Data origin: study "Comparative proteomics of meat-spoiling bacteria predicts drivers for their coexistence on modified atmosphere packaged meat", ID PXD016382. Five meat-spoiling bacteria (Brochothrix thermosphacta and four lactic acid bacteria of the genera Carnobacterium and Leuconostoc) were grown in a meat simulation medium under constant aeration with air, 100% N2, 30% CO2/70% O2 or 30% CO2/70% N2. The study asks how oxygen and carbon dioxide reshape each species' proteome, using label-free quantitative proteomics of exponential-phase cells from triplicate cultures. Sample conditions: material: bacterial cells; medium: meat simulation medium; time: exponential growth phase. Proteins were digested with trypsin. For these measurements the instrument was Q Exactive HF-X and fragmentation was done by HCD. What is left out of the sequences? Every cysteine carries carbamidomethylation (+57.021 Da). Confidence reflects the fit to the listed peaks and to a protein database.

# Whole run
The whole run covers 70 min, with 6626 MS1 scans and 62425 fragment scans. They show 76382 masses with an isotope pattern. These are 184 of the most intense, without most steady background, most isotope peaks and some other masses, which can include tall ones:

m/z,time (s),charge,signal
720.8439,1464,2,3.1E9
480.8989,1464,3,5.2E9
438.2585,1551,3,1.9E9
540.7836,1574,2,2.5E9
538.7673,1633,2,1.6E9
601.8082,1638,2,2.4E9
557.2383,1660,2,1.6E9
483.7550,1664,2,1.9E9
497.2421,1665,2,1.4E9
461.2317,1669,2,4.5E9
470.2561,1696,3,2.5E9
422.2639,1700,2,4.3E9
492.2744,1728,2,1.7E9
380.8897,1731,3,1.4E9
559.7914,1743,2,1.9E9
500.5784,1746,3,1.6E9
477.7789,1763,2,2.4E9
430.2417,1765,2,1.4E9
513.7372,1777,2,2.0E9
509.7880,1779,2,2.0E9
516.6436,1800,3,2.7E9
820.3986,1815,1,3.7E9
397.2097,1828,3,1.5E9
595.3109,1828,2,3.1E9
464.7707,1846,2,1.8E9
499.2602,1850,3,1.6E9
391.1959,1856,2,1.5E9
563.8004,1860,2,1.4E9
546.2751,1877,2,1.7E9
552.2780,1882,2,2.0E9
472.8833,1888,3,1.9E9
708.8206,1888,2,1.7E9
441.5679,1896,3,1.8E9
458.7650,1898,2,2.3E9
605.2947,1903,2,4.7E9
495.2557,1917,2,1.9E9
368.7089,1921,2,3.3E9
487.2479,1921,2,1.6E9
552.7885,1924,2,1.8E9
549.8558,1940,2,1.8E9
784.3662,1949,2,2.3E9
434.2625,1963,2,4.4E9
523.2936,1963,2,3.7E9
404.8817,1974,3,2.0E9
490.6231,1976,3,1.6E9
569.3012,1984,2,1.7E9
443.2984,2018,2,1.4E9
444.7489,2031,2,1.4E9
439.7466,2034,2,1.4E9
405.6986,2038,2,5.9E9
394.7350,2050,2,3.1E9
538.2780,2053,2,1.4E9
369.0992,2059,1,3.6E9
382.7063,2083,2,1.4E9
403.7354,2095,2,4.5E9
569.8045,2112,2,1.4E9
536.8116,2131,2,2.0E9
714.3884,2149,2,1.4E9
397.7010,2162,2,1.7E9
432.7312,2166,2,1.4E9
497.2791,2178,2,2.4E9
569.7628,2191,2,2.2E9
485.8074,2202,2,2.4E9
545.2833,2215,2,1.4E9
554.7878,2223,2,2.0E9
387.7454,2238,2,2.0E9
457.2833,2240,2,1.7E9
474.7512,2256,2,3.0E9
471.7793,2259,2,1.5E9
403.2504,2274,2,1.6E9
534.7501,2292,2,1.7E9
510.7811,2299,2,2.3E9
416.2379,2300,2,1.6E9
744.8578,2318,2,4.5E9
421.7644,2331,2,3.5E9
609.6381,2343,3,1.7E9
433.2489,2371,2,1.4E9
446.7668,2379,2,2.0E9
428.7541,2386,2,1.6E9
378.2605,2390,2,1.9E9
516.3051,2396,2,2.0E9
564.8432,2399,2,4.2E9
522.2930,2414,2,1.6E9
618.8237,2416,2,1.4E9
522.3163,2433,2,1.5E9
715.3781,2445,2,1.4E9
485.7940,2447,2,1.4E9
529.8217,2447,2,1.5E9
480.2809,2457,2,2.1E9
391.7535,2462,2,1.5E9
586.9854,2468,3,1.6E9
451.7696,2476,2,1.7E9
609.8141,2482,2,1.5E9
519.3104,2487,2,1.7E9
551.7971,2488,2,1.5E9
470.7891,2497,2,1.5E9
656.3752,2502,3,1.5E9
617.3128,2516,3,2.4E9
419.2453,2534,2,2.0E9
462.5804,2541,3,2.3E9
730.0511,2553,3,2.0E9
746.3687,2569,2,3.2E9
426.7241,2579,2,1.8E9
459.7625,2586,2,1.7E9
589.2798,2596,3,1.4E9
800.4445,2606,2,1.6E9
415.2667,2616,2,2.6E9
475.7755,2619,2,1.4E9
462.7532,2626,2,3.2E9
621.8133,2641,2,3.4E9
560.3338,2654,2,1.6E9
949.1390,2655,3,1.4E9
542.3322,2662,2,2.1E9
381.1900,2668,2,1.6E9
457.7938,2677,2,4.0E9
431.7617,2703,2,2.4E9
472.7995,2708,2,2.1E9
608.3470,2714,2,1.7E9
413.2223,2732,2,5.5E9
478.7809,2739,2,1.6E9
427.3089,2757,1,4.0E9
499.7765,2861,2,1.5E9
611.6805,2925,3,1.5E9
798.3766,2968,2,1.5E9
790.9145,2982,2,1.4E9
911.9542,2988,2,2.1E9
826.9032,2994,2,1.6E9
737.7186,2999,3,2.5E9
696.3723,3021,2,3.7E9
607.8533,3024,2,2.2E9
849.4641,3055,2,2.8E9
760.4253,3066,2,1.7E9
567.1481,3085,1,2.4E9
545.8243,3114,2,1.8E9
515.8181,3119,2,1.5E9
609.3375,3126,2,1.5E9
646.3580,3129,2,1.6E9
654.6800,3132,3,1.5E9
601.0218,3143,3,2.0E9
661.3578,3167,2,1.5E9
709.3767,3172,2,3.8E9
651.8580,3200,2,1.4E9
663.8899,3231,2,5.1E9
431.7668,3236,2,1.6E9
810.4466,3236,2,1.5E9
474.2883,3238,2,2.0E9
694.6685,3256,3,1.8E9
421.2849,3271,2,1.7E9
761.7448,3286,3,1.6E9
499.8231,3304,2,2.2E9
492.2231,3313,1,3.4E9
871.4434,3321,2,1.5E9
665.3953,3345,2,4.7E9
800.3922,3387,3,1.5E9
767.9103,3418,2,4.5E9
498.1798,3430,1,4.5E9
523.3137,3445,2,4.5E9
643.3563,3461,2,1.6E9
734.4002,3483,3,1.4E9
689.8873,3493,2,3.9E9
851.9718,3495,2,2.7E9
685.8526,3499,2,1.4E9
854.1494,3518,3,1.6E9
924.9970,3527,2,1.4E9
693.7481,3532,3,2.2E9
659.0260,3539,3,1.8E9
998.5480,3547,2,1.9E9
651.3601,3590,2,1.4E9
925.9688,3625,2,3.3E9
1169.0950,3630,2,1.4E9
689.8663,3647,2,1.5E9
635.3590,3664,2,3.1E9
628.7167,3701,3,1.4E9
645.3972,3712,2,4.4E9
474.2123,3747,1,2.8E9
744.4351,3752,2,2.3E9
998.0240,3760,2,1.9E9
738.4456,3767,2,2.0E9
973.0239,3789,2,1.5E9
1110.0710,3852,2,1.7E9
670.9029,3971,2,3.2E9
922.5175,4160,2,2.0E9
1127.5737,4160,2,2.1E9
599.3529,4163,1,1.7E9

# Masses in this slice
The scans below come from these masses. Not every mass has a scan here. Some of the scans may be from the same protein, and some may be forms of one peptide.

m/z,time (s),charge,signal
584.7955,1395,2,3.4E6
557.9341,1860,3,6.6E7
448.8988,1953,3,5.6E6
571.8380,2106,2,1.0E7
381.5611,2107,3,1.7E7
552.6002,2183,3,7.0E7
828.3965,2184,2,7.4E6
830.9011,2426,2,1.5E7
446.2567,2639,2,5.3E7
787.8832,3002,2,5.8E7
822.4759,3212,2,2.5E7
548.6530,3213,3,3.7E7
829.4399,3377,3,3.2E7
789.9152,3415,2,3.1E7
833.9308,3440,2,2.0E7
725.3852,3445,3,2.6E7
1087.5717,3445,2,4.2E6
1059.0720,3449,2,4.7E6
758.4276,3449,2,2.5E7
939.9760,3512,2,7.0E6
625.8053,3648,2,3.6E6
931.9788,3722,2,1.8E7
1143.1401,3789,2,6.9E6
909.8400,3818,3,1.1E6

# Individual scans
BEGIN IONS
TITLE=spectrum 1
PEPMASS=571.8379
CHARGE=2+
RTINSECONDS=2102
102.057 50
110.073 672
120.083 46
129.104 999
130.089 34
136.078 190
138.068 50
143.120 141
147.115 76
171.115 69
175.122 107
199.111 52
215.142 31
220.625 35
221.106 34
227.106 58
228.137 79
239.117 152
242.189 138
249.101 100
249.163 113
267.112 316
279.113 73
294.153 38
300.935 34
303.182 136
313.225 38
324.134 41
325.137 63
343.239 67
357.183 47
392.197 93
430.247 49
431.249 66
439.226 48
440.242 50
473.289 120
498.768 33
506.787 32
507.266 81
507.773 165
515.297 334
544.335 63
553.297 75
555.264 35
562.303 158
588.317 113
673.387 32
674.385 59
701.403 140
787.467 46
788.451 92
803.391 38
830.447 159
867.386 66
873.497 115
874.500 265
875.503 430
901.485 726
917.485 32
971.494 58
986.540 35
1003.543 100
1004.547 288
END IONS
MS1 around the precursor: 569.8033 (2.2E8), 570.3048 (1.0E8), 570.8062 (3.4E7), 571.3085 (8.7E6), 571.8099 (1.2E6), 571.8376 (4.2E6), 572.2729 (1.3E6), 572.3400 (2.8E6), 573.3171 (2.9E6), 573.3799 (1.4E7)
Ion assignments: 102.057 -> immonium E | 175.122 -> y1 | 228.137 -> AVG internal | 242.189 -> b2 | 303.182 -> y3 | 313.225 -> b3 | 473.289 -> y5 | 515.297 -> y10^2 | 588.317 -> y6 | 701.403 -> y7 | 830.447 -> y8 | 901.485 -> y9
Candidate peptides:
1. IKAELDAVGAR (prob. 99%)
Protein: Cell division protein FtsA (ftsA, A0AAW9K7F0)

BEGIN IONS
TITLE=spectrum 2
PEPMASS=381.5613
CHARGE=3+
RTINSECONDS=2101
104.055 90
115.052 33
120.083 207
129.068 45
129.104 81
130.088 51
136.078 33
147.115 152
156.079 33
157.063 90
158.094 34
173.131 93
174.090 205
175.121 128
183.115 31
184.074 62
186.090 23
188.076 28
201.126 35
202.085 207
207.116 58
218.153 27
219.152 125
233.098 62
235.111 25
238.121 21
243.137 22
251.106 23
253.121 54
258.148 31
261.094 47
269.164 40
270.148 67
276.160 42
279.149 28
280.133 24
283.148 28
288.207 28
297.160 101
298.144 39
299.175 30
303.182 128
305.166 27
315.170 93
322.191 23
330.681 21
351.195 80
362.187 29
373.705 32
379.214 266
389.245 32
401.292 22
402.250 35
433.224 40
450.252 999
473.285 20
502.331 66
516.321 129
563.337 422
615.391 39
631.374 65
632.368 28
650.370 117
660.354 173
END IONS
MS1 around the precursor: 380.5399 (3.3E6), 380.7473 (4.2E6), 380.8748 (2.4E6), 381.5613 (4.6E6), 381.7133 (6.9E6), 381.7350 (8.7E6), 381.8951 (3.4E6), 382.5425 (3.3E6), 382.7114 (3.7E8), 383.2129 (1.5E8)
Same neutral mass as scan 1, in a different charge state and at about the same time. The peaks in common include scan 1's y1, y3 and y5.
Ion assignments: 158.094 -> y1-NH3 | 175.121 -> y1 | 303.182 -> y3 | 351.195 -> y7^2 | 402.250 -> y4 | 473.285 -> y5
Candidate peptides:
1. IKAELDAVGAR (prob. 90%)
Protein: Cell division protein FtsA (ftsA, A0AAW9K7F0)

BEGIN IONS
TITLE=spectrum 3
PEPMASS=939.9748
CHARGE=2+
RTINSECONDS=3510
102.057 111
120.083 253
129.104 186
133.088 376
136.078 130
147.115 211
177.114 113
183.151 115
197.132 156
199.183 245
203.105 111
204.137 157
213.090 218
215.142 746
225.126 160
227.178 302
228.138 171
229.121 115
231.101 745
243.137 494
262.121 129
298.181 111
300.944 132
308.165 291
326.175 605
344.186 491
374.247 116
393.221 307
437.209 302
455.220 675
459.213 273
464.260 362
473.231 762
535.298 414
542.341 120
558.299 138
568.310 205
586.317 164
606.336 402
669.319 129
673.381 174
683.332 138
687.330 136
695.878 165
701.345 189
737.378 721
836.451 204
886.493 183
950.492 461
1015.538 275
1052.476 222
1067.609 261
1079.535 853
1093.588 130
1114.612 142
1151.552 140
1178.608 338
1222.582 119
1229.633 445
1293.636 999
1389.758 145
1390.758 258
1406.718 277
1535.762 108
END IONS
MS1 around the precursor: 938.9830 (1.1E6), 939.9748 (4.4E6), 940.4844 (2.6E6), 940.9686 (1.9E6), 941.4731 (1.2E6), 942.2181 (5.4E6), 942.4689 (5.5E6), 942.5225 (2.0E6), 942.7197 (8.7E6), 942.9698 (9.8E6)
Ion assignments: 102.057 -> a1 | 129.104 -> y1-H2O | 147.115 -> y1 | 203.105 -> TE-CO internal | 213.090 -> TE-H2O internal | 215.142 -> a2 | 225.126 -> b2-H2O | 229.121 -> ID internal | 231.101 -> TE internal | 243.137 -> b2 | 326.175 -> b3-H2O | 344.186 -> b3 | 393.221 -> y3 | 455.220 -> b4-H2O | 459.213 -> TEID internal | 464.260 -> y4 | 473.231 -> b4 | 535.298 -> y5 | 542.341 -> y6-CH4SO | 568.310 -> b5-H2O | 586.317 -> b5 | 606.336 -> y6 | 673.381 -> y7-CH4SO | 683.332 -> b6-H2O | 701.345 -> b6 | 737.378 -> y7 | 836.451 -> y8 | 886.493 -> y9-CH4SO | 950.492 -> y9 | 1015.538 -> y10-CH4SO | 1079.535 -> y10 | 1114.612 -> y11-CH4SO | 1178.608 -> y11 | 1229.633 -> y12-CH4SO | 1293.636 -> y12 | 1406.718 -> y13 | 1535.762 -> y14
Candidate peptides:
1. EITEIDVENVMAAAM(+15.99)VK (prob. 99%)
Protein: Cell division protein FtsA (ftsA, A0AAW9K7F0)

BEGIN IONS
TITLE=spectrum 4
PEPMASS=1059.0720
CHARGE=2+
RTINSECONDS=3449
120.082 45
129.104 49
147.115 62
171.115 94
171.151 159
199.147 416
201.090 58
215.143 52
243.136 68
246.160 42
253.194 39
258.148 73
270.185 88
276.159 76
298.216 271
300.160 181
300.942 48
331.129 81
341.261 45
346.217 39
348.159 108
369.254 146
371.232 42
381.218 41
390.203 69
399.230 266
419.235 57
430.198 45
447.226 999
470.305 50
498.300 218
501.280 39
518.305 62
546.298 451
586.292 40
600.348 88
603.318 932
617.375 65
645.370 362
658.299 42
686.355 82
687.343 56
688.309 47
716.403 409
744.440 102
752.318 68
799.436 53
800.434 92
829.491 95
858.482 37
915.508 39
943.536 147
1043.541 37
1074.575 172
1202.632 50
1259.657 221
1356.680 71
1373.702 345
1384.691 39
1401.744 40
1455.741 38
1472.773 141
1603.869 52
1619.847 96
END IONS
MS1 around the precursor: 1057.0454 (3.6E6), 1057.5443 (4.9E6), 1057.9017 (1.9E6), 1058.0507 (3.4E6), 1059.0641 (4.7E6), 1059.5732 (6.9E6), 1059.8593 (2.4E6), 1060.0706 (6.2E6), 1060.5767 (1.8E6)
Ion assignments: 120.082 -> immonium F | 129.104 -> y1-H2O | 147.115 -> y1 | 171.115 -> VA internal | 171.151 -> a2 | 199.147 -> b2 | 201.090 -> AE internal | 258.148 -> y2-H2O | 270.185 -> VVA internal | 276.159 -> y2 | 298.216 -> b3 | 300.160 -> VAE internal | 341.261 -> a4 | 348.159 -> AEF internal | 369.254 -> b4 | 390.203 -> y3 | 399.230 -> VVAE internal | 430.198 -> y4-NH3 | 447.226 -> y4 | 470.305 -> a5 | 498.300 -> b5 | 546.298 -> y5 | 586.292 -> y6-NH3 | 603.318 -> y6 | 617.375 -> a6 | 645.370 -> b6 | 716.403 -> y7 | 744.440 -> b7 | 829.491 -> y8 | 858.482 -> b8 | 915.508 -> b9 | 943.536 -> y9 | 1074.575 -> y10 | 1202.632 -> y11 | 1259.657 -> y12 | 1356.680 -> y13-NH3 | 1373.702 -> y13 | 1401.744 -> b13 | 1455.741 -> y14-NH3 | 1472.773 -> y14 | 1619.847 -> y15
Candidate peptides:
1. VVVAEFVNGQMNIIGVGNEK (prob. 99%)
Protein: Cell division protein FtsA (ftsA, A0AAW9K7F0)

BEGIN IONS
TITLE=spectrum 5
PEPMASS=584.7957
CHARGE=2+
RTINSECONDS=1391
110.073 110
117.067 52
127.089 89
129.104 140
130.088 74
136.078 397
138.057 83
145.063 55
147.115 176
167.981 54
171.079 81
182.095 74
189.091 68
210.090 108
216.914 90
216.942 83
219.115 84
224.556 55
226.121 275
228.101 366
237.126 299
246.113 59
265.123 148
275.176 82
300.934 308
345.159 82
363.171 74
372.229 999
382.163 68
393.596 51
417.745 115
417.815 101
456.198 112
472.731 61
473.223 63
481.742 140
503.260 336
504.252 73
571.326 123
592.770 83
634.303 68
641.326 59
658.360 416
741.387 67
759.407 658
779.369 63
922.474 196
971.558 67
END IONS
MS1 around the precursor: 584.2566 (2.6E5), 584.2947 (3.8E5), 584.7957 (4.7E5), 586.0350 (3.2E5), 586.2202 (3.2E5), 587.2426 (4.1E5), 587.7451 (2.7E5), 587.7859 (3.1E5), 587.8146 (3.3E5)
Ion assignments: 117.067 -> a2 | 129.104 -> y1-H2O | 130.088 -> y1-NH3 | 136.078 -> immonium Y | 145.063 -> b2 | 147.115 -> y1 | 171.079 -> ST-H2O internal | 189.091 -> ST internal | 226.121 -> QP internal | 228.101 -> b3-H2O | 237.126 -> TY-CO internal | 246.113 -> b3 | 265.123 -> TY internal | 275.176 -> y2 | 372.229 -> y3 | 503.260 -> y9-H2O^2 | 571.326 -> y5 | 641.326 -> y6-NH3 | 658.360 -> y6 | 741.387 -> y7-H2O | 759.407 -> y7 | 922.474 -> y8
Candidate peptides:
1. GSTYTSAQPQK picked at isotope +1 (prob. 99%)
Protein: Cell division protein FtsA (ftsA, A0AAW9K7F0)

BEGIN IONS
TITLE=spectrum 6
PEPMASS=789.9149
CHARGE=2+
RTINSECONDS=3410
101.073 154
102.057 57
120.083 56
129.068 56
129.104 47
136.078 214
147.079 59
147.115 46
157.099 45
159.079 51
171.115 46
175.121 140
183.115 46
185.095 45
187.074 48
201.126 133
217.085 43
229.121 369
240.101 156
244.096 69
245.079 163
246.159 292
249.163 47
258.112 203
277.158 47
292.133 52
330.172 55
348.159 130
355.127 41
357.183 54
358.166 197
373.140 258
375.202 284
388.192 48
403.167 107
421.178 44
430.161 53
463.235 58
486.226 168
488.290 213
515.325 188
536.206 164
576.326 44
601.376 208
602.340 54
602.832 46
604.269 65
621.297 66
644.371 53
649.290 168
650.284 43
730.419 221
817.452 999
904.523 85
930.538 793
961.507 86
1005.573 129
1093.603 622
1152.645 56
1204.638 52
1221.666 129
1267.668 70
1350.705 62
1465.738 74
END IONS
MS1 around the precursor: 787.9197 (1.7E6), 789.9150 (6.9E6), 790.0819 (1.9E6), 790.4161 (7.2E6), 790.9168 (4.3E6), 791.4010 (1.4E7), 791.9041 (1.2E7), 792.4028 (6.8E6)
Ion assignments: 101.073 -> immonium Q | 102.057 -> immonium E | 136.078 -> immonium Y | 175.121 -> y1 | 201.126 -> a2 | 217.085 -> SE internal | 229.121 -> b2 | 240.101 -> EQ-H2O internal | 245.079 -> DE internal | 246.159 -> y2 | 249.163 -> YL-CO internal | 258.112 -> EQ internal | 277.158 -> YL internal | 292.133 -> QY internal | 330.172 -> a3 | 355.127 -> DEQ-H2O internal | 358.166 -> b3 | 373.140 -> DEQ internal | 375.202 -> y3 | 403.167 -> EQY-H2O internal | 421.178 -> EQY internal | 486.226 -> b4 | 488.290 -> y4 | 536.206 -> DEQY internal | 601.376 -> y5 | 621.297 -> a5 | 649.290 -> b5 | 730.419 -> y6 | 817.452 -> y7 | 930.538 -> y8 | 1093.603 -> y9 | 1204.638 -> y10-NH3 | 1221.666 -> y10 | 1350.705 -> y11 | 1465.738 -> y12
Candidate peptides:
1. IDEQYLSEIIEAR (prob. 99%)
Protein: Cell division protein FtsA (ftsA, A0AAW9K7F0)

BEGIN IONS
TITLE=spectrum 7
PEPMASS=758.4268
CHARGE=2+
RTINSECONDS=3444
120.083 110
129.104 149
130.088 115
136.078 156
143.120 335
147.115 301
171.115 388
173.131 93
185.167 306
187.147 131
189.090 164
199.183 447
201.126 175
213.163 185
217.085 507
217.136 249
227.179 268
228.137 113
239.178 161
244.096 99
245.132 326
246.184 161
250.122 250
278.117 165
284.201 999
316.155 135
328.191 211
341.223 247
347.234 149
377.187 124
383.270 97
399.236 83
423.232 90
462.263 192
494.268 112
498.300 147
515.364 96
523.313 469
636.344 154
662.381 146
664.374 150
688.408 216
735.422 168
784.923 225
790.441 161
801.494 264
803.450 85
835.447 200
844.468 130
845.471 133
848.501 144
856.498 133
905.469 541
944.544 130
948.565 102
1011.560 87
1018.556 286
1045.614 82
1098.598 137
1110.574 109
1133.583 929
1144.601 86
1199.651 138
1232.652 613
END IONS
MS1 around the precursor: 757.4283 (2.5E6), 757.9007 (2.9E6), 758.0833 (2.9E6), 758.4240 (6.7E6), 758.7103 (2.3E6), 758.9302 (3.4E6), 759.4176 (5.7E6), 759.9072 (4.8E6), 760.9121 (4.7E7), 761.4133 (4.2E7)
Ion assignments: 129.104 -> y1-H2O | 130.088 -> y1-NH3 | 143.120 -> a2 | 147.115 -> y1 | 171.115 -> b2 | 284.201 -> b3 | 328.191 -> IVD internal | 347.234 -> y3 | 383.270 -> b4 | 462.263 -> y4 | 498.300 -> b5 | 662.381 -> y6 | 664.374 -> y12-H2O^2 | 790.441 -> y7 | 905.469 -> y8 | 1018.556 -> y9 | 1133.583 -> y10 | 1232.652 -> y11
Candidate peptides:
1. GIIVDIDQTVDSIK (prob. 99%)
Protein: Cell division protein FtsA (ftsA, A0AAW9K7F0)
Looks chimeric with: SEVTSYIAGLAFEK, 2+, precursor 757.90. Ions: 217.085 -> b2 | 316.155 -> b3 | 423.232 -> y3 | 494.268 -> y4 | 848.501 -> y8 | 1011.560 -> y9 | 1098.598 -> y10 | 1199.651 -> y11

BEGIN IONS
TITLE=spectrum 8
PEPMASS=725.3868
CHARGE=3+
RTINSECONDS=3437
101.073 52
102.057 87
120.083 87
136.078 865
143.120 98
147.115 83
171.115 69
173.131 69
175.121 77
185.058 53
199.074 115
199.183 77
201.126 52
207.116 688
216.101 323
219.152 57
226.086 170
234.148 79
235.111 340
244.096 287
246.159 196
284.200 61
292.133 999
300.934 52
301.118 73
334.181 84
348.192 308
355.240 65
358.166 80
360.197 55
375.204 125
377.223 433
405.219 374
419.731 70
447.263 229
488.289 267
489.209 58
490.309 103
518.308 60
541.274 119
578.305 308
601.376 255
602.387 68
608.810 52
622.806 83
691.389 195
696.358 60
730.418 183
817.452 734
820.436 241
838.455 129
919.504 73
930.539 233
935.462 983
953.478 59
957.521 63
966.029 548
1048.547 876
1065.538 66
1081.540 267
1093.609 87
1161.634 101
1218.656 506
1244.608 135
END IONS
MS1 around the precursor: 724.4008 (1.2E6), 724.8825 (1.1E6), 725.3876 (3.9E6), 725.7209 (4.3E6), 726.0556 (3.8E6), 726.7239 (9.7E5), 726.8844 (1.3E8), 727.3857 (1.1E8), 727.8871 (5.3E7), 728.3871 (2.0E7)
Compared with scan 6, this peptide measures about 595.32 Da heavier. The peaks in common include scan 6's y2, y3, y4, y5, y6, y7, y8 and y9. Moved by the same mass: that scan's b3 to 953.478 (b8 here), b4 to 1081.540 (b9 here), b5 to 1244.608 (b10 here).
Ion assignments: 101.073 -> immonium Q | 102.057 -> immonium E | 136.078 -> immonium Y | 173.131 -> LS-CO internal | 175.121 -> y1 | 201.126 -> LS internal | 216.101 -> a2 | 226.086 -> b2-H2O | 244.096 -> b2 | 246.159 -> y2 | 292.133 -> QY internal | 358.166 -> IDE internal | 375.204 -> y3 | 405.219 -> QYL internal | 488.289 -> y4 | 541.274 -> b9^2 | 601.376 -> y5 | 622.806 -> b10^2 | 730.418 -> y6 | 817.452 -> y7 | 930.539 -> y8 | 935.462 -> b8-H2O | 953.478 -> b8 | 957.521 -> y16-NH3^2 | 966.029 -> y16^2 | 1081.540 -> b9 | 1093.609 -> y9 | 1244.608 -> b10
Candidate peptides:
1. NEPVRIDEQYLSEIIEAR (prob. 90%)
2. NEPVRIEDQYLSEIIEAR (prob. 10%)
The peaks leave doubt about the order of one residue pair.
Protein: Cell division protein FtsA (ftsA, A0AAW9K7F0)

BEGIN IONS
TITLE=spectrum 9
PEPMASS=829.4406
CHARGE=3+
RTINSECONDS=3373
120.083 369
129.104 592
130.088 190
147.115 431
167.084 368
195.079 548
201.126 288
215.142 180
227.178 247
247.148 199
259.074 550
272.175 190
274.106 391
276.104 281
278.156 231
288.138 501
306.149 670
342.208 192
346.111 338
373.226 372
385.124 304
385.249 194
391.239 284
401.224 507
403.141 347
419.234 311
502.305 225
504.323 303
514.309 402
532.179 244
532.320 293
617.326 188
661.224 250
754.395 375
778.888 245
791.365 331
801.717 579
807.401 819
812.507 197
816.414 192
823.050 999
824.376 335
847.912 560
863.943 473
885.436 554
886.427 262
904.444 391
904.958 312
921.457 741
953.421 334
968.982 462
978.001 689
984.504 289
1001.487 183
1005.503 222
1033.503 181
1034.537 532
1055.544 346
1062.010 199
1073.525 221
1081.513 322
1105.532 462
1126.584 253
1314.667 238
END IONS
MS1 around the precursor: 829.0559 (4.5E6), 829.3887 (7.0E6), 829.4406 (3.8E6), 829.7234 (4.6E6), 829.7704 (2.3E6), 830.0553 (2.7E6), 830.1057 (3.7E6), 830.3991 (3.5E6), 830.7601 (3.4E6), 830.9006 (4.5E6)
Ion assignments: 120.083 -> immonium F | 129.104 -> y1-H2O | 130.088 -> y1-NH3 | 147.115 -> y1 | 215.142 -> TI internal | 227.178 -> IL internal | 278.156 -> a3 | 288.138 -> b3-H2O | 306.149 -> b3 | 342.208 -> LID internal | 385.249 -> GTIL internal | 391.239 -> a4 | 401.224 -> b4-H2O | 419.234 -> b4 | 502.305 -> y4 | 504.323 -> a5 | 514.309 -> b5-H2O | 532.320 -> b5 | 754.395 -> y6 | 778.888 -> y15^2 | 807.401 -> y16^2 | 863.943 -> y17^2 | 885.436 -> y7 | 921.457 -> y18^2 | 978.001 -> y19^2 | 984.504 -> y8 | 1034.537 -> y20^2 | 1055.544 -> y9 | 1126.584 -> y10 | 1314.667 -> y12
Candidate peptides:
1. FGTILIDLGGGQSTAAVMHDNQLK (prob. 99%)
Protein: Cell division protein FtsA (ftsA, A0AAW9K7F0)

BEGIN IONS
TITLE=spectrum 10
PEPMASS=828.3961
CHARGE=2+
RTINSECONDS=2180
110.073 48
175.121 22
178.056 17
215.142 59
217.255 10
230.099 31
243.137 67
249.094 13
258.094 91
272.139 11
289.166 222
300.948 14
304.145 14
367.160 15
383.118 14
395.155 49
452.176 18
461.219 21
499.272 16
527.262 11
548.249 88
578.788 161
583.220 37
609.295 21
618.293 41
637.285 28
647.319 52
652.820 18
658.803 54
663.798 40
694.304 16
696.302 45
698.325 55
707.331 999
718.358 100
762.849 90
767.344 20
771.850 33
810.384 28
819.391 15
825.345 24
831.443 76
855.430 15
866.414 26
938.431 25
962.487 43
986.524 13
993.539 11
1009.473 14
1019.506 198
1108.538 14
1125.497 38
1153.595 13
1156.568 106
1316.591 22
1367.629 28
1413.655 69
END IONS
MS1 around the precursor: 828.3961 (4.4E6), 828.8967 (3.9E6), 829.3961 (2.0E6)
Ion assignments: 110.073 -> immonium H | 175.121 -> y1 | 215.142 -> a2 | 230.099 -> PC-CO internal | 243.137 -> b2 | 258.094 -> PC internal | 272.139 -> y2-NH3 | 289.166 -> y2 | 395.155 -> PCH internal | 452.176 -> PCHG internal | 461.219 -> y4 | 548.249 -> y5 | 578.788 -> y11^2 | 583.220 -> PCHGM internal | 637.285 -> b5 | 647.319 -> y6 | 658.803 -> y12^2 | 694.304 -> b6 | 696.302 -> PCHGMI internal | 698.325 -> y13-H2O^2 | 707.331 -> y13^2 | 718.358 -> y7 | 762.849 -> y14-H2O^2 | 771.850 -> y14^2 | 819.391 -> p-H2O^2 | 825.345 -> b7 | 831.443 -> y8 | 938.431 -> b8 | 962.487 -> y9 | 1009.473 -> b9 | 1019.506 -> y10 | 1108.538 -> b10 | 1156.568 -> y11 | 1316.591 -> y12 | 1367.629 -> b13 | 1413.655 -> y13
Candidate peptides:
1. IEPCHGMIAVSGDNR (prob. 99%)
Protein: Cell division protein FtsA (ftsA, A0AAW9K7F0)

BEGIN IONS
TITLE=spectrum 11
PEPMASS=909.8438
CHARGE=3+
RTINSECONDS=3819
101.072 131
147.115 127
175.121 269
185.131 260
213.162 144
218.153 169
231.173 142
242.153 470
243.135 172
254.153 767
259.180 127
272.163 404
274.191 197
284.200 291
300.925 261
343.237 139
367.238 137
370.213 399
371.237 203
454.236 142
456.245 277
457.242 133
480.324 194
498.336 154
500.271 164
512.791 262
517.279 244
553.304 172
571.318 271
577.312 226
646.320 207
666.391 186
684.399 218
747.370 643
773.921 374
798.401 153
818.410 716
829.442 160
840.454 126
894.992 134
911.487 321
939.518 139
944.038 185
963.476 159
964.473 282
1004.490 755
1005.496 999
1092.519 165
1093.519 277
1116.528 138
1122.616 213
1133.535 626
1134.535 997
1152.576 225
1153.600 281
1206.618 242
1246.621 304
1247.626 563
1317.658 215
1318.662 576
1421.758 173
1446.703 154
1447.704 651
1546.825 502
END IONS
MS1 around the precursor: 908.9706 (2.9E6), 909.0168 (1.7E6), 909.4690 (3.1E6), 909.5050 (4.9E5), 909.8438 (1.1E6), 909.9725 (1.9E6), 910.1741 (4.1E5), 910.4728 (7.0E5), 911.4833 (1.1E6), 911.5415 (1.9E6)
Ion assignments: 101.072 -> a2 | 147.115 -> y1 | 218.153 -> y2 | 242.153 -> b3 | 254.153 -> AIS-H2O internal | 272.163 -> AIS internal | 370.213 -> b4 | 454.236 -> y8^2 | 773.921 -> y15^2 | 818.410 -> y7-H2O | 829.442 -> y16-NH3^2 | 840.454 -> b8 | 939.518 -> b9 | 944.038 -> y18^2 | 1122.616 -> y21^2 | 1152.576 -> y11 | 1247.626 -> y12-H2O | 1546.825 -> y15
Candidate peptides:
1. AGLQIEEVVLQPLAISSAAMTKEEAK picked at isotope +1 (prob. 90%)
Protein: Cell division protein FtsA (ftsA, A0AAW9K7F0)

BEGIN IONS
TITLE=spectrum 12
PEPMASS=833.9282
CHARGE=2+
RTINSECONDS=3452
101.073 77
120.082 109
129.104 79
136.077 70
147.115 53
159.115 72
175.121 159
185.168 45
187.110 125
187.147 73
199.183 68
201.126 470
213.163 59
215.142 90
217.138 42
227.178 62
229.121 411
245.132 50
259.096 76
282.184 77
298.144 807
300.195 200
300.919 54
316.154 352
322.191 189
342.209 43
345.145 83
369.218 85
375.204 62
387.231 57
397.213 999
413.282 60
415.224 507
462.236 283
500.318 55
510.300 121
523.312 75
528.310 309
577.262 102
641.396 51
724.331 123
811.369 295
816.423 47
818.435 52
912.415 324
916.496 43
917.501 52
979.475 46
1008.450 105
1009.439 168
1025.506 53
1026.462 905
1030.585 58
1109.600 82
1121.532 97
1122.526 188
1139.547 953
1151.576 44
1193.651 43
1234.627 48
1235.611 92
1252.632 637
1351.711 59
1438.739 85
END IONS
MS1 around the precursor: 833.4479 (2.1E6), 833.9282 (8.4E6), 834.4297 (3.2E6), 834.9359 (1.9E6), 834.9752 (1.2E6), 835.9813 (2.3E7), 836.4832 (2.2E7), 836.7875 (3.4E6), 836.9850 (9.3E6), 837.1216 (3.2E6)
Ion assignments: 120.082 -> immonium F | 159.115 -> SV-CO internal | 175.121 -> y1 | 185.168 -> VI-CO internal | 187.110 -> SV internal | 199.183 -> IL-CO internal | 201.126 -> a2 | 213.163 -> VI internal | 227.178 -> IL internal | 229.121 -> b2 | 282.184 -> ISV-H2O internal | 298.144 -> b3-H2O | 300.195 -> ISV internal | 316.154 -> b3 | 375.204 -> y3 | 387.231 -> a4 | 397.213 -> b4-H2O | 413.282 -> ISVI internal | 415.224 -> b4 | 462.236 -> y4 | 500.318 -> a5 | 510.300 -> b5-H2O | 528.310 -> b5 | 577.262 -> y5 | 641.396 -> b6 | 724.331 -> y6 | 811.369 -> y7 | 912.415 -> y8 | 1008.450 -> y9-H2O | 1009.439 -> y9-NH3 | 1026.462 -> y9 | 1121.532 -> y10-H2O | 1122.526 -> y10-NH3 | 1139.547 -> y10 | 1234.627 -> y11-H2O | 1235.611 -> y11-NH3 | 1252.632 -> y11 | 1351.711 -> y12 | 1438.739 -> y13
Candidate peptides:
1. DISVILNTSFDSAER (prob. 99%)
Protein: Cell division protein FtsA (ftsA, A0AAW9K7F0)

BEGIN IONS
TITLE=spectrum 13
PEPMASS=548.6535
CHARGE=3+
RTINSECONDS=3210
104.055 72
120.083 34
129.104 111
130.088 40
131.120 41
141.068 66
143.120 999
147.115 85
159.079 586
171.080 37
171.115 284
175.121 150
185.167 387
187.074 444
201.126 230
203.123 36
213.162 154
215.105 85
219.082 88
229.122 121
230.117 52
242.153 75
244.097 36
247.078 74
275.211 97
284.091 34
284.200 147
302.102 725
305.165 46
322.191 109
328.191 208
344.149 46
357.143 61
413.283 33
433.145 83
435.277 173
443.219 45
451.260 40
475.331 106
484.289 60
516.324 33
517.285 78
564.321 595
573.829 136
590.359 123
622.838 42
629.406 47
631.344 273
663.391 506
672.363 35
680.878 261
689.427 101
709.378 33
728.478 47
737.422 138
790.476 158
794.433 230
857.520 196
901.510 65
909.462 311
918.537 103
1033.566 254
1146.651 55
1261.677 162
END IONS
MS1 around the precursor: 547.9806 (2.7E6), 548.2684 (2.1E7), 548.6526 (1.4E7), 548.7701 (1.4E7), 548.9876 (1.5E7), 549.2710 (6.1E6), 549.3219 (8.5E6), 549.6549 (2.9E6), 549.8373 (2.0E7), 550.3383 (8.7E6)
Compared with scan 7, this peptide measures about 128.10 Da heavier. Recurring here: scan 7's b2, b3 and y1. Moved by the same mass: scan 7's y3 to 475.331 (y4 here), y4 to 590.359 (y5 here), y6 to 790.476 (y7 here), y7 to 918.537 (y8 here), y8 to 1033.566 (y9 here).
Ion assignments: 129.104 -> y1-H2O | 130.088 -> y1-NH3 | 143.120 -> a2 | 147.115 -> y1 | 171.115 -> b2 | 275.211 -> y2 | 284.200 -> b3 | 328.191 -> IVD internal | 344.149 -> DID internal | 443.219 -> VDID internal | 451.260 -> y8-NH3^2 | 475.331 -> y4 | 517.285 -> y9^2 | 573.829 -> y10^2 | 590.359 -> y5 | 631.344 -> y11^2 | 672.363 -> y12-NH3^2 | 680.878 -> y12^2 | 689.427 -> y6 | 737.422 -> y13^2 | 790.476 -> y7 | 901.510 -> y8-NH3 | 918.537 -> y8 | 1033.566 -> y9 | 1146.651 -> y10 | 1261.677 -> y11
Candidate peptides:
1. GIIVDIDQTVDSIKK (prob. 99%)
Protein: Cell division protein FtsA (ftsA, A0AAW9K7F0)

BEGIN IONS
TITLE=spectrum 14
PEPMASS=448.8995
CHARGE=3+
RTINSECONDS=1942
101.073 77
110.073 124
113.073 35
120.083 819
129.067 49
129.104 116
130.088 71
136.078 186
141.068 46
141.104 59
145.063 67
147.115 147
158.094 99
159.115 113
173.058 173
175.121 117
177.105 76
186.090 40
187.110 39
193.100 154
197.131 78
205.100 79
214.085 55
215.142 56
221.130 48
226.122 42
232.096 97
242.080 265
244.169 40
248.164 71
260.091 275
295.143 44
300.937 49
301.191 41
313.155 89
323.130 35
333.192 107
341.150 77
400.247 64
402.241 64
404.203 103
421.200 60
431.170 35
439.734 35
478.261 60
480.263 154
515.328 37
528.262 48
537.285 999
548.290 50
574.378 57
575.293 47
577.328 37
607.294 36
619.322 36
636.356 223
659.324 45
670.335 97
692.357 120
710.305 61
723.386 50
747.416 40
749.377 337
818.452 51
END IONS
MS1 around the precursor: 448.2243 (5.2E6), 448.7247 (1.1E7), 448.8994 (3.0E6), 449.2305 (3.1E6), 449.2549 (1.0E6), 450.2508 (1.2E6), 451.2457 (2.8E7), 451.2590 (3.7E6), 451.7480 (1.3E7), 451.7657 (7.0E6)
Ion assignments: 110.073 -> immonium H | 129.104 -> y1-H2O | 130.088 -> y1-NH3 | 147.115 -> y1 | 215.142 -> a2 | 244.169 -> y2 | 301.191 -> y3 | 402.241 -> y4 | 478.261 -> y9^2 | 515.328 -> y5 | 607.294 -> y11-H2O^2 | 747.416 -> y7 | 818.452 -> y8
Candidate peptides:
1. LEM(+15.99)HATMITGPK (prob. 85%)
Protein: Cell division protein FtsA (ftsA, A0AAW9K7F0)
Looks chimeric with: DGSVGFSAR, 2+, precursor 448.22. Ions: 173.058 -> b2 | 175.121 -> y1 | 260.091 -> b3 | 333.192 -> y3 | 480.263 -> y4 | 537.285 -> y5 | 636.356 -> y6 | 723.386 -> y7

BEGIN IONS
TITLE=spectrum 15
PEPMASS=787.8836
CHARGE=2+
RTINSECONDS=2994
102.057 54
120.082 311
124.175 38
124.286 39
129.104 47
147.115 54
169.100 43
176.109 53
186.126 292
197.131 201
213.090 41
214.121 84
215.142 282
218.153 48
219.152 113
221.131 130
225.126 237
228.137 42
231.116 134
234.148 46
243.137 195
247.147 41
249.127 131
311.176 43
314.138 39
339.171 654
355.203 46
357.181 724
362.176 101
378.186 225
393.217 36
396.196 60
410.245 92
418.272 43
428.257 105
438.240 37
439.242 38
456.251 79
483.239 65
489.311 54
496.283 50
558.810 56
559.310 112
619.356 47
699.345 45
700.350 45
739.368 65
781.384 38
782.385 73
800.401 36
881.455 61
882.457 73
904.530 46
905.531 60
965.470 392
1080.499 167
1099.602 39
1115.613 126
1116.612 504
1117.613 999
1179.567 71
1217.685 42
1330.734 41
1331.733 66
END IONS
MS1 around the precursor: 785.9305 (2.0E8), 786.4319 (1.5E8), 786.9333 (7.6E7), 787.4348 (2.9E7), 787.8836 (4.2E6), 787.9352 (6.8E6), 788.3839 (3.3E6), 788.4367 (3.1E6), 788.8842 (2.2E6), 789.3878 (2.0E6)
Ion assignments: 102.057 -> immonium E | 120.082 -> immonium F | 129.104 -> y1-H2O | 147.115 -> y1 | 221.131 -> a2 | 231.116 -> b2-H2O | 234.148 -> y2 | 249.127 -> b2 | 362.176 -> FVD internal | 378.186 -> b3-H2O | 396.196 -> b3 | 483.239 -> y9^2 | 496.283 -> y4 | 739.368 -> y7 | 965.470 -> y9 | 1080.499 -> y10 | 1179.567 -> y11
Candidate peptides:
1. FTFVDPEGGEYVSK (prob. 99%)
Protein: Cell division protein FtsA (ftsA, A0AAW9K7F0)

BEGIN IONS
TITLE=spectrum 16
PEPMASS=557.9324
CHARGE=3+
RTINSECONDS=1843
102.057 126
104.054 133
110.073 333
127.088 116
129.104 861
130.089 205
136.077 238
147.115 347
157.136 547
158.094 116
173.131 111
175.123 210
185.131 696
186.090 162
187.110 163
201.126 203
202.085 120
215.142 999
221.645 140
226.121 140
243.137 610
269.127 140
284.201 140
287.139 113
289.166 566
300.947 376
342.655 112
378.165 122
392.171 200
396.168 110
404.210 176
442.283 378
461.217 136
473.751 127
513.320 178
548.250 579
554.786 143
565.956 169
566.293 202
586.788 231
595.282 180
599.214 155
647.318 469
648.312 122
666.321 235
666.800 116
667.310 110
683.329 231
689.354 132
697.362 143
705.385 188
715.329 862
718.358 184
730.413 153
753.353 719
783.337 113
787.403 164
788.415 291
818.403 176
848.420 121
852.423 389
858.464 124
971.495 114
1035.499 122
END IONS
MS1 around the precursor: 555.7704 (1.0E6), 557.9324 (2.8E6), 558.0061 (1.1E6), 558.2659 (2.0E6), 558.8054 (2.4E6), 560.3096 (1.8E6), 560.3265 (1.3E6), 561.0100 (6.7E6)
Relative to scan 10, the neutral mass is about 16.00 Da heavier. Recurring here: scan 10's b2, y1, y2, y4, y5, y6 and y7. Moved by the same mass, divided by the ion's charge: that scan's y10 to 1035.499, y11^2 to 586.788, y12^2 to 666.800, y13^2 to 715.329.
Ion assignments: 102.057 -> immonium E | 104.054 -> immonium M | 110.073 -> immonium H | 158.094 -> y1-NH3 | 175.123 -> y1 | 215.142 -> a2 | 243.137 -> b2 | 284.201 -> IAV internal | 289.166 -> y2 | 461.217 -> y4 | 548.250 -> y5 | 554.786 -> y11-CH4SO^2 | 586.788 -> y11^2 | 599.214 -> PCHGM(+15.99) internal | 647.318 -> y6 | 666.800 -> y12^2 | 683.329 -> y13-CH4SO^2 | 715.329 -> y13^2 | 718.358 -> y7 | 1035.499 -> y10
Candidate peptides:
1. IEPCHGM(+15.99)IAVSGDNR (prob. 99%)
Protein: Cell division protein FtsA (ftsA, A0AAW9K7F0)

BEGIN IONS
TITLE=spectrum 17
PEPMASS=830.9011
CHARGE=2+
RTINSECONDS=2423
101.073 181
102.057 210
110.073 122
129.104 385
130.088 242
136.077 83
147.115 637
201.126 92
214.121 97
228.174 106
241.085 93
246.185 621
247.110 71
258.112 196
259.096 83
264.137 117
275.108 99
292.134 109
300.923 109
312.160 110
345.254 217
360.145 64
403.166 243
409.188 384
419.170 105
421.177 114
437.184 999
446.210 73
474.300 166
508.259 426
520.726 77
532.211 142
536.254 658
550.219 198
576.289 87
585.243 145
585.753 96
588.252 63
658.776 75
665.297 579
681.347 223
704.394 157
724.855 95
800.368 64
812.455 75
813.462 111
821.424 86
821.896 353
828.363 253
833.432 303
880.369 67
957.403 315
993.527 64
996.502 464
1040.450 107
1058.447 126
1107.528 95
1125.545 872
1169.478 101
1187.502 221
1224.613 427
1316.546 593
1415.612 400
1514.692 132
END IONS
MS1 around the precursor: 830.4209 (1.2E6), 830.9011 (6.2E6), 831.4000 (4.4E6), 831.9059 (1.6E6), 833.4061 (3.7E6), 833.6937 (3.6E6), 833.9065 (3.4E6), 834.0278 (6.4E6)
Ion assignments: 101.073 -> immonium Q | 102.057 -> immonium E | 110.073 -> immonium H | 129.104 -> y1-H2O | 130.088 -> y1-NH3 | 136.077 -> immonium Y | 147.115 -> y1 | 228.174 -> y2-H2O | 241.085 -> EE-H2O internal | 246.185 -> y2 | 259.096 -> EE internal | 345.254 -> y3 | 360.145 -> ETE internal | 409.188 -> a4 | 419.170 -> b4-H2O | 437.184 -> b4 | 474.300 -> y4 | 508.259 -> a5 | 520.726 -> b9-H2O^2 | 536.254 -> b5 | 585.243 -> b10-H2O^2 | 658.776 -> b11^2 | 665.297 -> b6 | 681.347 -> y11^2 | 704.394 -> y6 | 724.855 -> y12^2 | 800.368 -> a7 | 821.896 -> p-H2O^2 | 828.363 -> b7 | 833.432 -> y7 | 957.403 -> b8 | 996.502 -> y8 | 1040.450 -> b9-H2O | 1058.447 -> b9 | 1107.528 -> y9-H2O | 1125.545 -> y9 | 1187.502 -> b10 | 1224.613 -> y10 | 1316.546 -> b11 | 1415.612 -> b12 | 1514.692 -> b13
Candidate peptides:
1. (-17.03)-QTSHVEYETEEVVK (prob. 99%)
Protein: Cell division protein FtsA (ftsA, A0AAW9K7F0)

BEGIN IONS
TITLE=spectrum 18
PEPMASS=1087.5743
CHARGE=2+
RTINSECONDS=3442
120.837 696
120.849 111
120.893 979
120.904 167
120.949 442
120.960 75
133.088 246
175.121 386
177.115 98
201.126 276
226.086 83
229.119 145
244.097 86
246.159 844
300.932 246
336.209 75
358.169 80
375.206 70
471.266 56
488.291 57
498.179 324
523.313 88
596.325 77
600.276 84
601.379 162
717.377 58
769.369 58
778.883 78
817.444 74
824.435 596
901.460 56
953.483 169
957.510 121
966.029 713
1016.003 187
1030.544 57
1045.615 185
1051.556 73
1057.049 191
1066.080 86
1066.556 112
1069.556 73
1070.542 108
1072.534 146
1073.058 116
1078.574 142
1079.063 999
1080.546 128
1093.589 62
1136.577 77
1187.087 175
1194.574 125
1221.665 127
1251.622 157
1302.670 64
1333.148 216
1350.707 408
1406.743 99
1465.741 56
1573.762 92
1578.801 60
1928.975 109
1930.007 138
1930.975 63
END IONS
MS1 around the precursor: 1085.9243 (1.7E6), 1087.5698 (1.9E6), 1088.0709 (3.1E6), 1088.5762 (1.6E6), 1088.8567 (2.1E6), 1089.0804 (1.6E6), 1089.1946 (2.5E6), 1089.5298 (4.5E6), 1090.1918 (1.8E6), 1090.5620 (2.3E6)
Same neutral mass as scan 8, in a different charge state and at about the same time. The peaks in common include scan 8's y1, y2, y3, y4, y5, y7, y9 and y16^2.
Ion assignments: 175.121 -> y1 | 201.126 -> LS internal | 226.086 -> b2-H2O | 244.097 -> b2 | 246.159 -> y2 | 358.169 -> y3-NH3 | 375.206 -> y3 | 471.266 -> y4-NH3 | 488.291 -> y4 | 596.325 -> b5 | 601.379 -> y5 | 778.883 -> b13-NH3^2 | 817.444 -> y7 | 824.435 -> b7 | 953.483 -> b8 | 957.510 -> y16-NH3^2 | 966.029 -> y16^2 | 1030.544 -> y17^2 | 1078.574 -> p-H2O^2 | 1079.063 -> p-NH3^2 | 1093.589 -> y9 | 1221.665 -> y10 | 1350.707 -> y11 | 1465.741 -> y12 | 1573.762 -> b13 | 1578.801 -> y13 | 1928.975 -> b16
Candidate peptides:
1. NEPVRIDEQYLSEIIEAR (prob. 99%)
Protein: Cell division protein FtsA (ftsA, A0AAW9K7F0)

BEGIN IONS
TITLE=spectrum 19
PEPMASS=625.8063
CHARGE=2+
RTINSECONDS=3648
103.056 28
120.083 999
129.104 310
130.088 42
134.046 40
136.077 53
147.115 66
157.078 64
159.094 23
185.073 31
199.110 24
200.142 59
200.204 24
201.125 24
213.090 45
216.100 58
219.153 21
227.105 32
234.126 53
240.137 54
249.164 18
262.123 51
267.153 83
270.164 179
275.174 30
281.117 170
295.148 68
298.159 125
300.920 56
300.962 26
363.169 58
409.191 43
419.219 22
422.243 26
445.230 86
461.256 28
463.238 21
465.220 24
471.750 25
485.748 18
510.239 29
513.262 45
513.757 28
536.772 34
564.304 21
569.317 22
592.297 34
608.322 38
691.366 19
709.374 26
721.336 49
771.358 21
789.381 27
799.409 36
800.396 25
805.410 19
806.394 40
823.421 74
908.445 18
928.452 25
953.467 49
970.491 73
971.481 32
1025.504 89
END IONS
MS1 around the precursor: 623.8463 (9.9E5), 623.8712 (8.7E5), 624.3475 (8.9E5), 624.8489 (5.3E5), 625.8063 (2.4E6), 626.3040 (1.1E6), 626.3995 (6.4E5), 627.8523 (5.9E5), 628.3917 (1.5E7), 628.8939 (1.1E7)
Ion assignments: 120.083 -> immonium F | 134.046 -> y1 | 200.142 -> b2 | 216.100 -> TN internal | 234.126 -> NF-CO internal | 262.123 -> NF internal | 267.153 -> FF-CO internal | 281.117 -> y2 | 295.148 -> FF internal | 363.169 -> FTN internal | 409.191 -> NFF internal | 461.256 -> b4 | 485.748 -> b8^2 | 510.239 -> NFFT internal | 608.322 -> b5 | 691.366 -> b6-H2O | 709.374 -> b6 | 805.410 -> b7-H2O | 806.394 -> b7-NH3 | 823.421 -> b7 | 953.467 -> b8-NH3 | 970.491 -> b8
Candidate peptides:
1. AKNFFTNFFD (prob. 99%)
Protein: Cell division protein FtsA (ftsA, A0AAW9K7F0)

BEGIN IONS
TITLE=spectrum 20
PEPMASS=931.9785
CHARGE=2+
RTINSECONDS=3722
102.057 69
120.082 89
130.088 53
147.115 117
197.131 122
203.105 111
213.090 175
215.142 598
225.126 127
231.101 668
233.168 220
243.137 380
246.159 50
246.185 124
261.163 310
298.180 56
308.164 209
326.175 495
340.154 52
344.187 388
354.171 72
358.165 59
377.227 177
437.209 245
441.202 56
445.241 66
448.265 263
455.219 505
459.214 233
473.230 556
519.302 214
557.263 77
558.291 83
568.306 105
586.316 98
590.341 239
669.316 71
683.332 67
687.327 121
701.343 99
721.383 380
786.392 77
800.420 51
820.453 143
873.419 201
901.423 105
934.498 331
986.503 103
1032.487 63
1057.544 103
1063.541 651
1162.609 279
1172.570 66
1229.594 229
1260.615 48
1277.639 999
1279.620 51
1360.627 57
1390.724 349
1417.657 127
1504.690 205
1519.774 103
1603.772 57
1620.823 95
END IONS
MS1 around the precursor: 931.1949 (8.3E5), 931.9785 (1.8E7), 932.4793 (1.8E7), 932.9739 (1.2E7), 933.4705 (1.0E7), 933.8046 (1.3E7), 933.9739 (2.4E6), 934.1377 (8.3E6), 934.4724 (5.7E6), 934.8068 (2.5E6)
Against scan 3, this peptide measures about 15.99 Da lighter. Recurring here: that scan's b2, b3, b4, b5, b6 and y1. Shifted by that mass: scan 3's y3 to 377.227, y4 to 448.265, y5 to 519.302, y6 to 590.341, y7 to 721.383.
Ion assignments: 102.057 -> a1 | 130.088 -> y1-NH3 | 147.115 -> y1 | 203.105 -> TE-CO internal | 213.090 -> TE-H2O internal | 215.142 -> a2 | 225.126 -> b2-H2O | 231.101 -> TE internal | 243.137 -> b2 | 246.185 -> y2 | 326.175 -> b3-H2O | 340.154 -> EID-H2O internal | 344.187 -> b3 | 358.165 -> EID internal | 377.227 -> y3 | 448.265 -> y4 | 455.219 -> b4-H2O | 459.214 -> TEID internal | 473.230 -> b4 | 519.302 -> y5 | 568.306 -> b5-H2O | 586.316 -> b5 | 590.341 -> y6 | 683.332 -> b6-H2O | 701.343 -> b6 | 721.383 -> y7 | 800.420 -> b7 | 820.453 -> y8 | 934.498 -> y9 | 1063.541 -> y10 | 1162.609 -> y11 | 1260.615 -> y12-NH3 | 1277.639 -> y12 | 1390.724 -> y13 | 1519.774 -> y14 | 1620.823 -> y15
Candidate peptides:
1. EITEIDVENVMAAAMVK (prob. 99%)
Protein: Cell division protein FtsA (ftsA, A0AAW9K7F0)
Looks chimeric with: FLVSGMGDALSTYFEAR, 2+, precursor 932.46. Ions: 246.159 -> y2 | 261.163 -> b2 | 786.392 -> y6 | 873.419 -> y7 | 986.503 -> y8 | 1057.544 -> y9 | 1172.570 -> y10 | 1229.594 -> y11 | 1417.657 -> y13 | 1504.690 -> y14 | 1603.772 -> y15

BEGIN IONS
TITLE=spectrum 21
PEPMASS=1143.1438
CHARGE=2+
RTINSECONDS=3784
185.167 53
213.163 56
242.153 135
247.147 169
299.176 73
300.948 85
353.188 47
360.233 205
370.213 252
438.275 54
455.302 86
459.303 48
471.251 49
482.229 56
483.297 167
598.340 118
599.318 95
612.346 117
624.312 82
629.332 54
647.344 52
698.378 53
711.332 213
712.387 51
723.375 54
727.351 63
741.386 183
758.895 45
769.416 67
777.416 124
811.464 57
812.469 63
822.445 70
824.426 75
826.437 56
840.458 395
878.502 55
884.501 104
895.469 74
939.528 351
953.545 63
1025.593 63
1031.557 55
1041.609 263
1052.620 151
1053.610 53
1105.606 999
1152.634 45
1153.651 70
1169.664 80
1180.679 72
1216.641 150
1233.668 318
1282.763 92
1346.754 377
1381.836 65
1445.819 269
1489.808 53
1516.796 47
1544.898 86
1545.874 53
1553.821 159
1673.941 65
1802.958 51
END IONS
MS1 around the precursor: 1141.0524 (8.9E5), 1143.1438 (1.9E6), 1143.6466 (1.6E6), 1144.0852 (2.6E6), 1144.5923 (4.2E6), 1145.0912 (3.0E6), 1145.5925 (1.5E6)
Ion assignments: 185.167 -> VL-CO internal | 213.163 -> VL internal | 242.153 -> b3 | 299.176 -> GLQ internal | 353.188 -> b4-NH3 | 370.213 -> b4 | 438.275 -> VLQP internal | 455.302 -> a5 | 471.251 -> IEEV internal | 483.297 -> b5 | 612.346 -> b6 | 624.312 -> y6 | 647.344 -> y7-CH4SO | 711.332 -> y7 | 723.375 -> b7-H2O | 741.386 -> b7 | 822.445 -> b8-H2O | 824.426 -> y8 | 840.458 -> b8 | 895.469 -> y9 | 939.528 -> b9 | 1041.609 -> y11-CH4SO | 1052.620 -> b10 | 1105.606 -> y11 | 1169.664 -> y12-CH4SO | 1180.679 -> b11 | 1216.641 -> y12-NH3 | 1233.668 -> y12 | 1346.754 -> y13 | 1445.819 -> y14 | 1544.898 -> y15 | 1673.941 -> y16 | 1802.958 -> y17
Candidate peptides:
1. AGLQIEEVVLQPLAISSAAM(+15.99)TK (prob. 99%)
Protein: Cell division protein FtsA (ftsA, A0AAW9K7F0)

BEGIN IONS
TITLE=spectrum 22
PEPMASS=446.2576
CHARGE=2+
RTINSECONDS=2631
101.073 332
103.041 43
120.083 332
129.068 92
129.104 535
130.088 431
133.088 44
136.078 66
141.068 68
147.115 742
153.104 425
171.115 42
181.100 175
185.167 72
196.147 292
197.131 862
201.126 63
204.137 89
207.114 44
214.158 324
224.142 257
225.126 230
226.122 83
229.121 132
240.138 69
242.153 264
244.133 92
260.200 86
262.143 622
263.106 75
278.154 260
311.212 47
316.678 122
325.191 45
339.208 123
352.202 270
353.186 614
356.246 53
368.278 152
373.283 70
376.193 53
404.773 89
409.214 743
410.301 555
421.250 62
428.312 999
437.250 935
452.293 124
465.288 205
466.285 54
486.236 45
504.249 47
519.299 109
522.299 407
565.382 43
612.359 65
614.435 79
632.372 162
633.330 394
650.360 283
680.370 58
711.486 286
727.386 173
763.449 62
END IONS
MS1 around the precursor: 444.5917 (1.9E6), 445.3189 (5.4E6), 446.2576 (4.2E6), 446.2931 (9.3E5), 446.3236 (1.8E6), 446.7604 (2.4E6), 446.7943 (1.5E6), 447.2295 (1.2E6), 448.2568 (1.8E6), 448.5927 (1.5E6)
Ion assignments: 101.073 -> a1 | 120.083 -> immonium F | 129.104 -> y1-H2O | 130.088 -> y1-NH3 | 147.115 -> y1 | 214.158 -> a2 | 224.142 -> b2-H2O | 225.126 -> b2-NH3 | 242.153 -> b2 | 244.133 -> y2-H2O | 262.143 -> y2 | 263.106 -> FD internal | 316.678 -> y5-H2O^2 | 352.202 -> b3-H2O | 353.186 -> b3-NH3 | 376.193 -> IFD internal | 409.214 -> y3 | 437.250 -> p-H2O^2 | 465.288 -> b4-H2O | 504.249 -> QIFD internal | 522.299 -> y4 | 612.359 -> b5-H2O | 633.330 -> y5-NH3 | 650.360 -> y5 | 727.386 -> b6-H2O | 763.449 -> y6
Candidate peptides:
1. QLQIFDK (prob. 99%)
Protein: Cell division protein FtsA (ftsA, A0AAW9K7F0)

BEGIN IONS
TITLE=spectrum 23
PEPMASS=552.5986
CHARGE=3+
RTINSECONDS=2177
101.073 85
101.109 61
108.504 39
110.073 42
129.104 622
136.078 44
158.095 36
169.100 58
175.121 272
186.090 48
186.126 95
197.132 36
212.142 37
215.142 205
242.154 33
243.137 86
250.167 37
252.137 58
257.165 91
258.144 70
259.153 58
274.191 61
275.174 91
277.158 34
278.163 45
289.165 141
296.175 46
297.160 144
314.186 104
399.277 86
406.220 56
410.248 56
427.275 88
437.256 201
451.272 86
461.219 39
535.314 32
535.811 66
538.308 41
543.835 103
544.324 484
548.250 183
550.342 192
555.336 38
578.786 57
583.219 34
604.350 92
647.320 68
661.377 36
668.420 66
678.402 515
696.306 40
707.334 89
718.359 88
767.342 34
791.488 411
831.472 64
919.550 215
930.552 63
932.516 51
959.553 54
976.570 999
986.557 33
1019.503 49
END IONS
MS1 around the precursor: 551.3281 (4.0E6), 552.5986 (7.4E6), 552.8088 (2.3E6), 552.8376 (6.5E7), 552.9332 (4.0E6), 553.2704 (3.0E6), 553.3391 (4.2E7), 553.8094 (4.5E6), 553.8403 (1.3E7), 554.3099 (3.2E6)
The same neutral mass as scan 10, at another charge and at about the same time. Shared peaks include scan 10's y2, y4, y5, y6, y7, y10, y11^2 and y13^2.
Ion assignments: 110.073 -> immonium H | 158.095 -> y1-NH3 | 175.121 -> y1 | 215.142 -> a2 | 243.137 -> b2 | 289.165 -> y2 | 461.219 -> y4 | 548.250 -> y5 | 578.786 -> y11^2 | 647.320 -> y6 | 707.334 -> y13^2 | 718.359 -> y7 | 1019.503 -> y10
Candidate peptides:
1. IEPCHGMIAVSGDNR (prob. 99%)
Protein: Cell division protein FtsA (ftsA, A0AAW9K7F0)

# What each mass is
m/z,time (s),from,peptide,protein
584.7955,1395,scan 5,GSTYTSAQPQK picked at isotope +1,ftsA
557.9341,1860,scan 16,IEPCHGM(+15.99)IAVSGDNR,ftsA
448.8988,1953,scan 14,LEM(+15.99)HATMITGPK,ftsA
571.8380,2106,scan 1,IKAELDAVGAR,ftsA
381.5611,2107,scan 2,IKAELDAVGAR,ftsA
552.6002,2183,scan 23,IEPCHGMIAVSGDNR,ftsA
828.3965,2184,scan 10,IEPCHGMIAVSGDNR,ftsA
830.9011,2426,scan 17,(-17.03)-QTSHVEYETEEVVK,ftsA
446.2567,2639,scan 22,QLQIFDK,ftsA
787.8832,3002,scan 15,FTFVDPEGGEYVSK,ftsA
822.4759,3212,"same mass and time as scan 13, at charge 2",GIIVDIDQTVDSIKK,ftsA
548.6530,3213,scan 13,GIIVDIDQTVDSIKK,ftsA
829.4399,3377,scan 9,FGTILIDLGGGQSTAAVMHDNQLK,ftsA
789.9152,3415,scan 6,IDEQYLSEIIEAR,ftsA
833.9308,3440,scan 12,DISVILNTSFDSAER,ftsA
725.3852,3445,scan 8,NEPVRIDEQYLSEIIEAR,ftsA
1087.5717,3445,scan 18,NEPVRIDEQYLSEIIEAR,ftsA
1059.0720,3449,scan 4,VVVAEFVNGQMNIIGVGNEK,ftsA
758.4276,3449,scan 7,GIIVDIDQTVDSIK,ftsA
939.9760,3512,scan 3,EITEIDVENVMAAAM(+15.99)VK,ftsA
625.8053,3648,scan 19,AKNFFTNFFD,ftsA
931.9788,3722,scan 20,EITEIDVENVMAAAMVK,ftsA
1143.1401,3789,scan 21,AGLQIEEVVLQPLAISSAAM(+15.99)TK,ftsA
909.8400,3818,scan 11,AGLQIEEVVLQPLAISSAAMTKEEAK picked at isotope +1,ftsA

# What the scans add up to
- Scans 1, 2, 3, 4, 5, 6, 7, 8, 9, 10, 11, 12, 13, 14, 15, 16, 17, 18, 19, 20, 21, 22 and 23: 18 peptides of Cell division protein FtsA (ftsA, A0AAW9K7F0). These scans cover residues 19-38, 45-59, 86-117, 152-163, 176-254, 281-316, 387-411 and 429-438 of its 438 residues.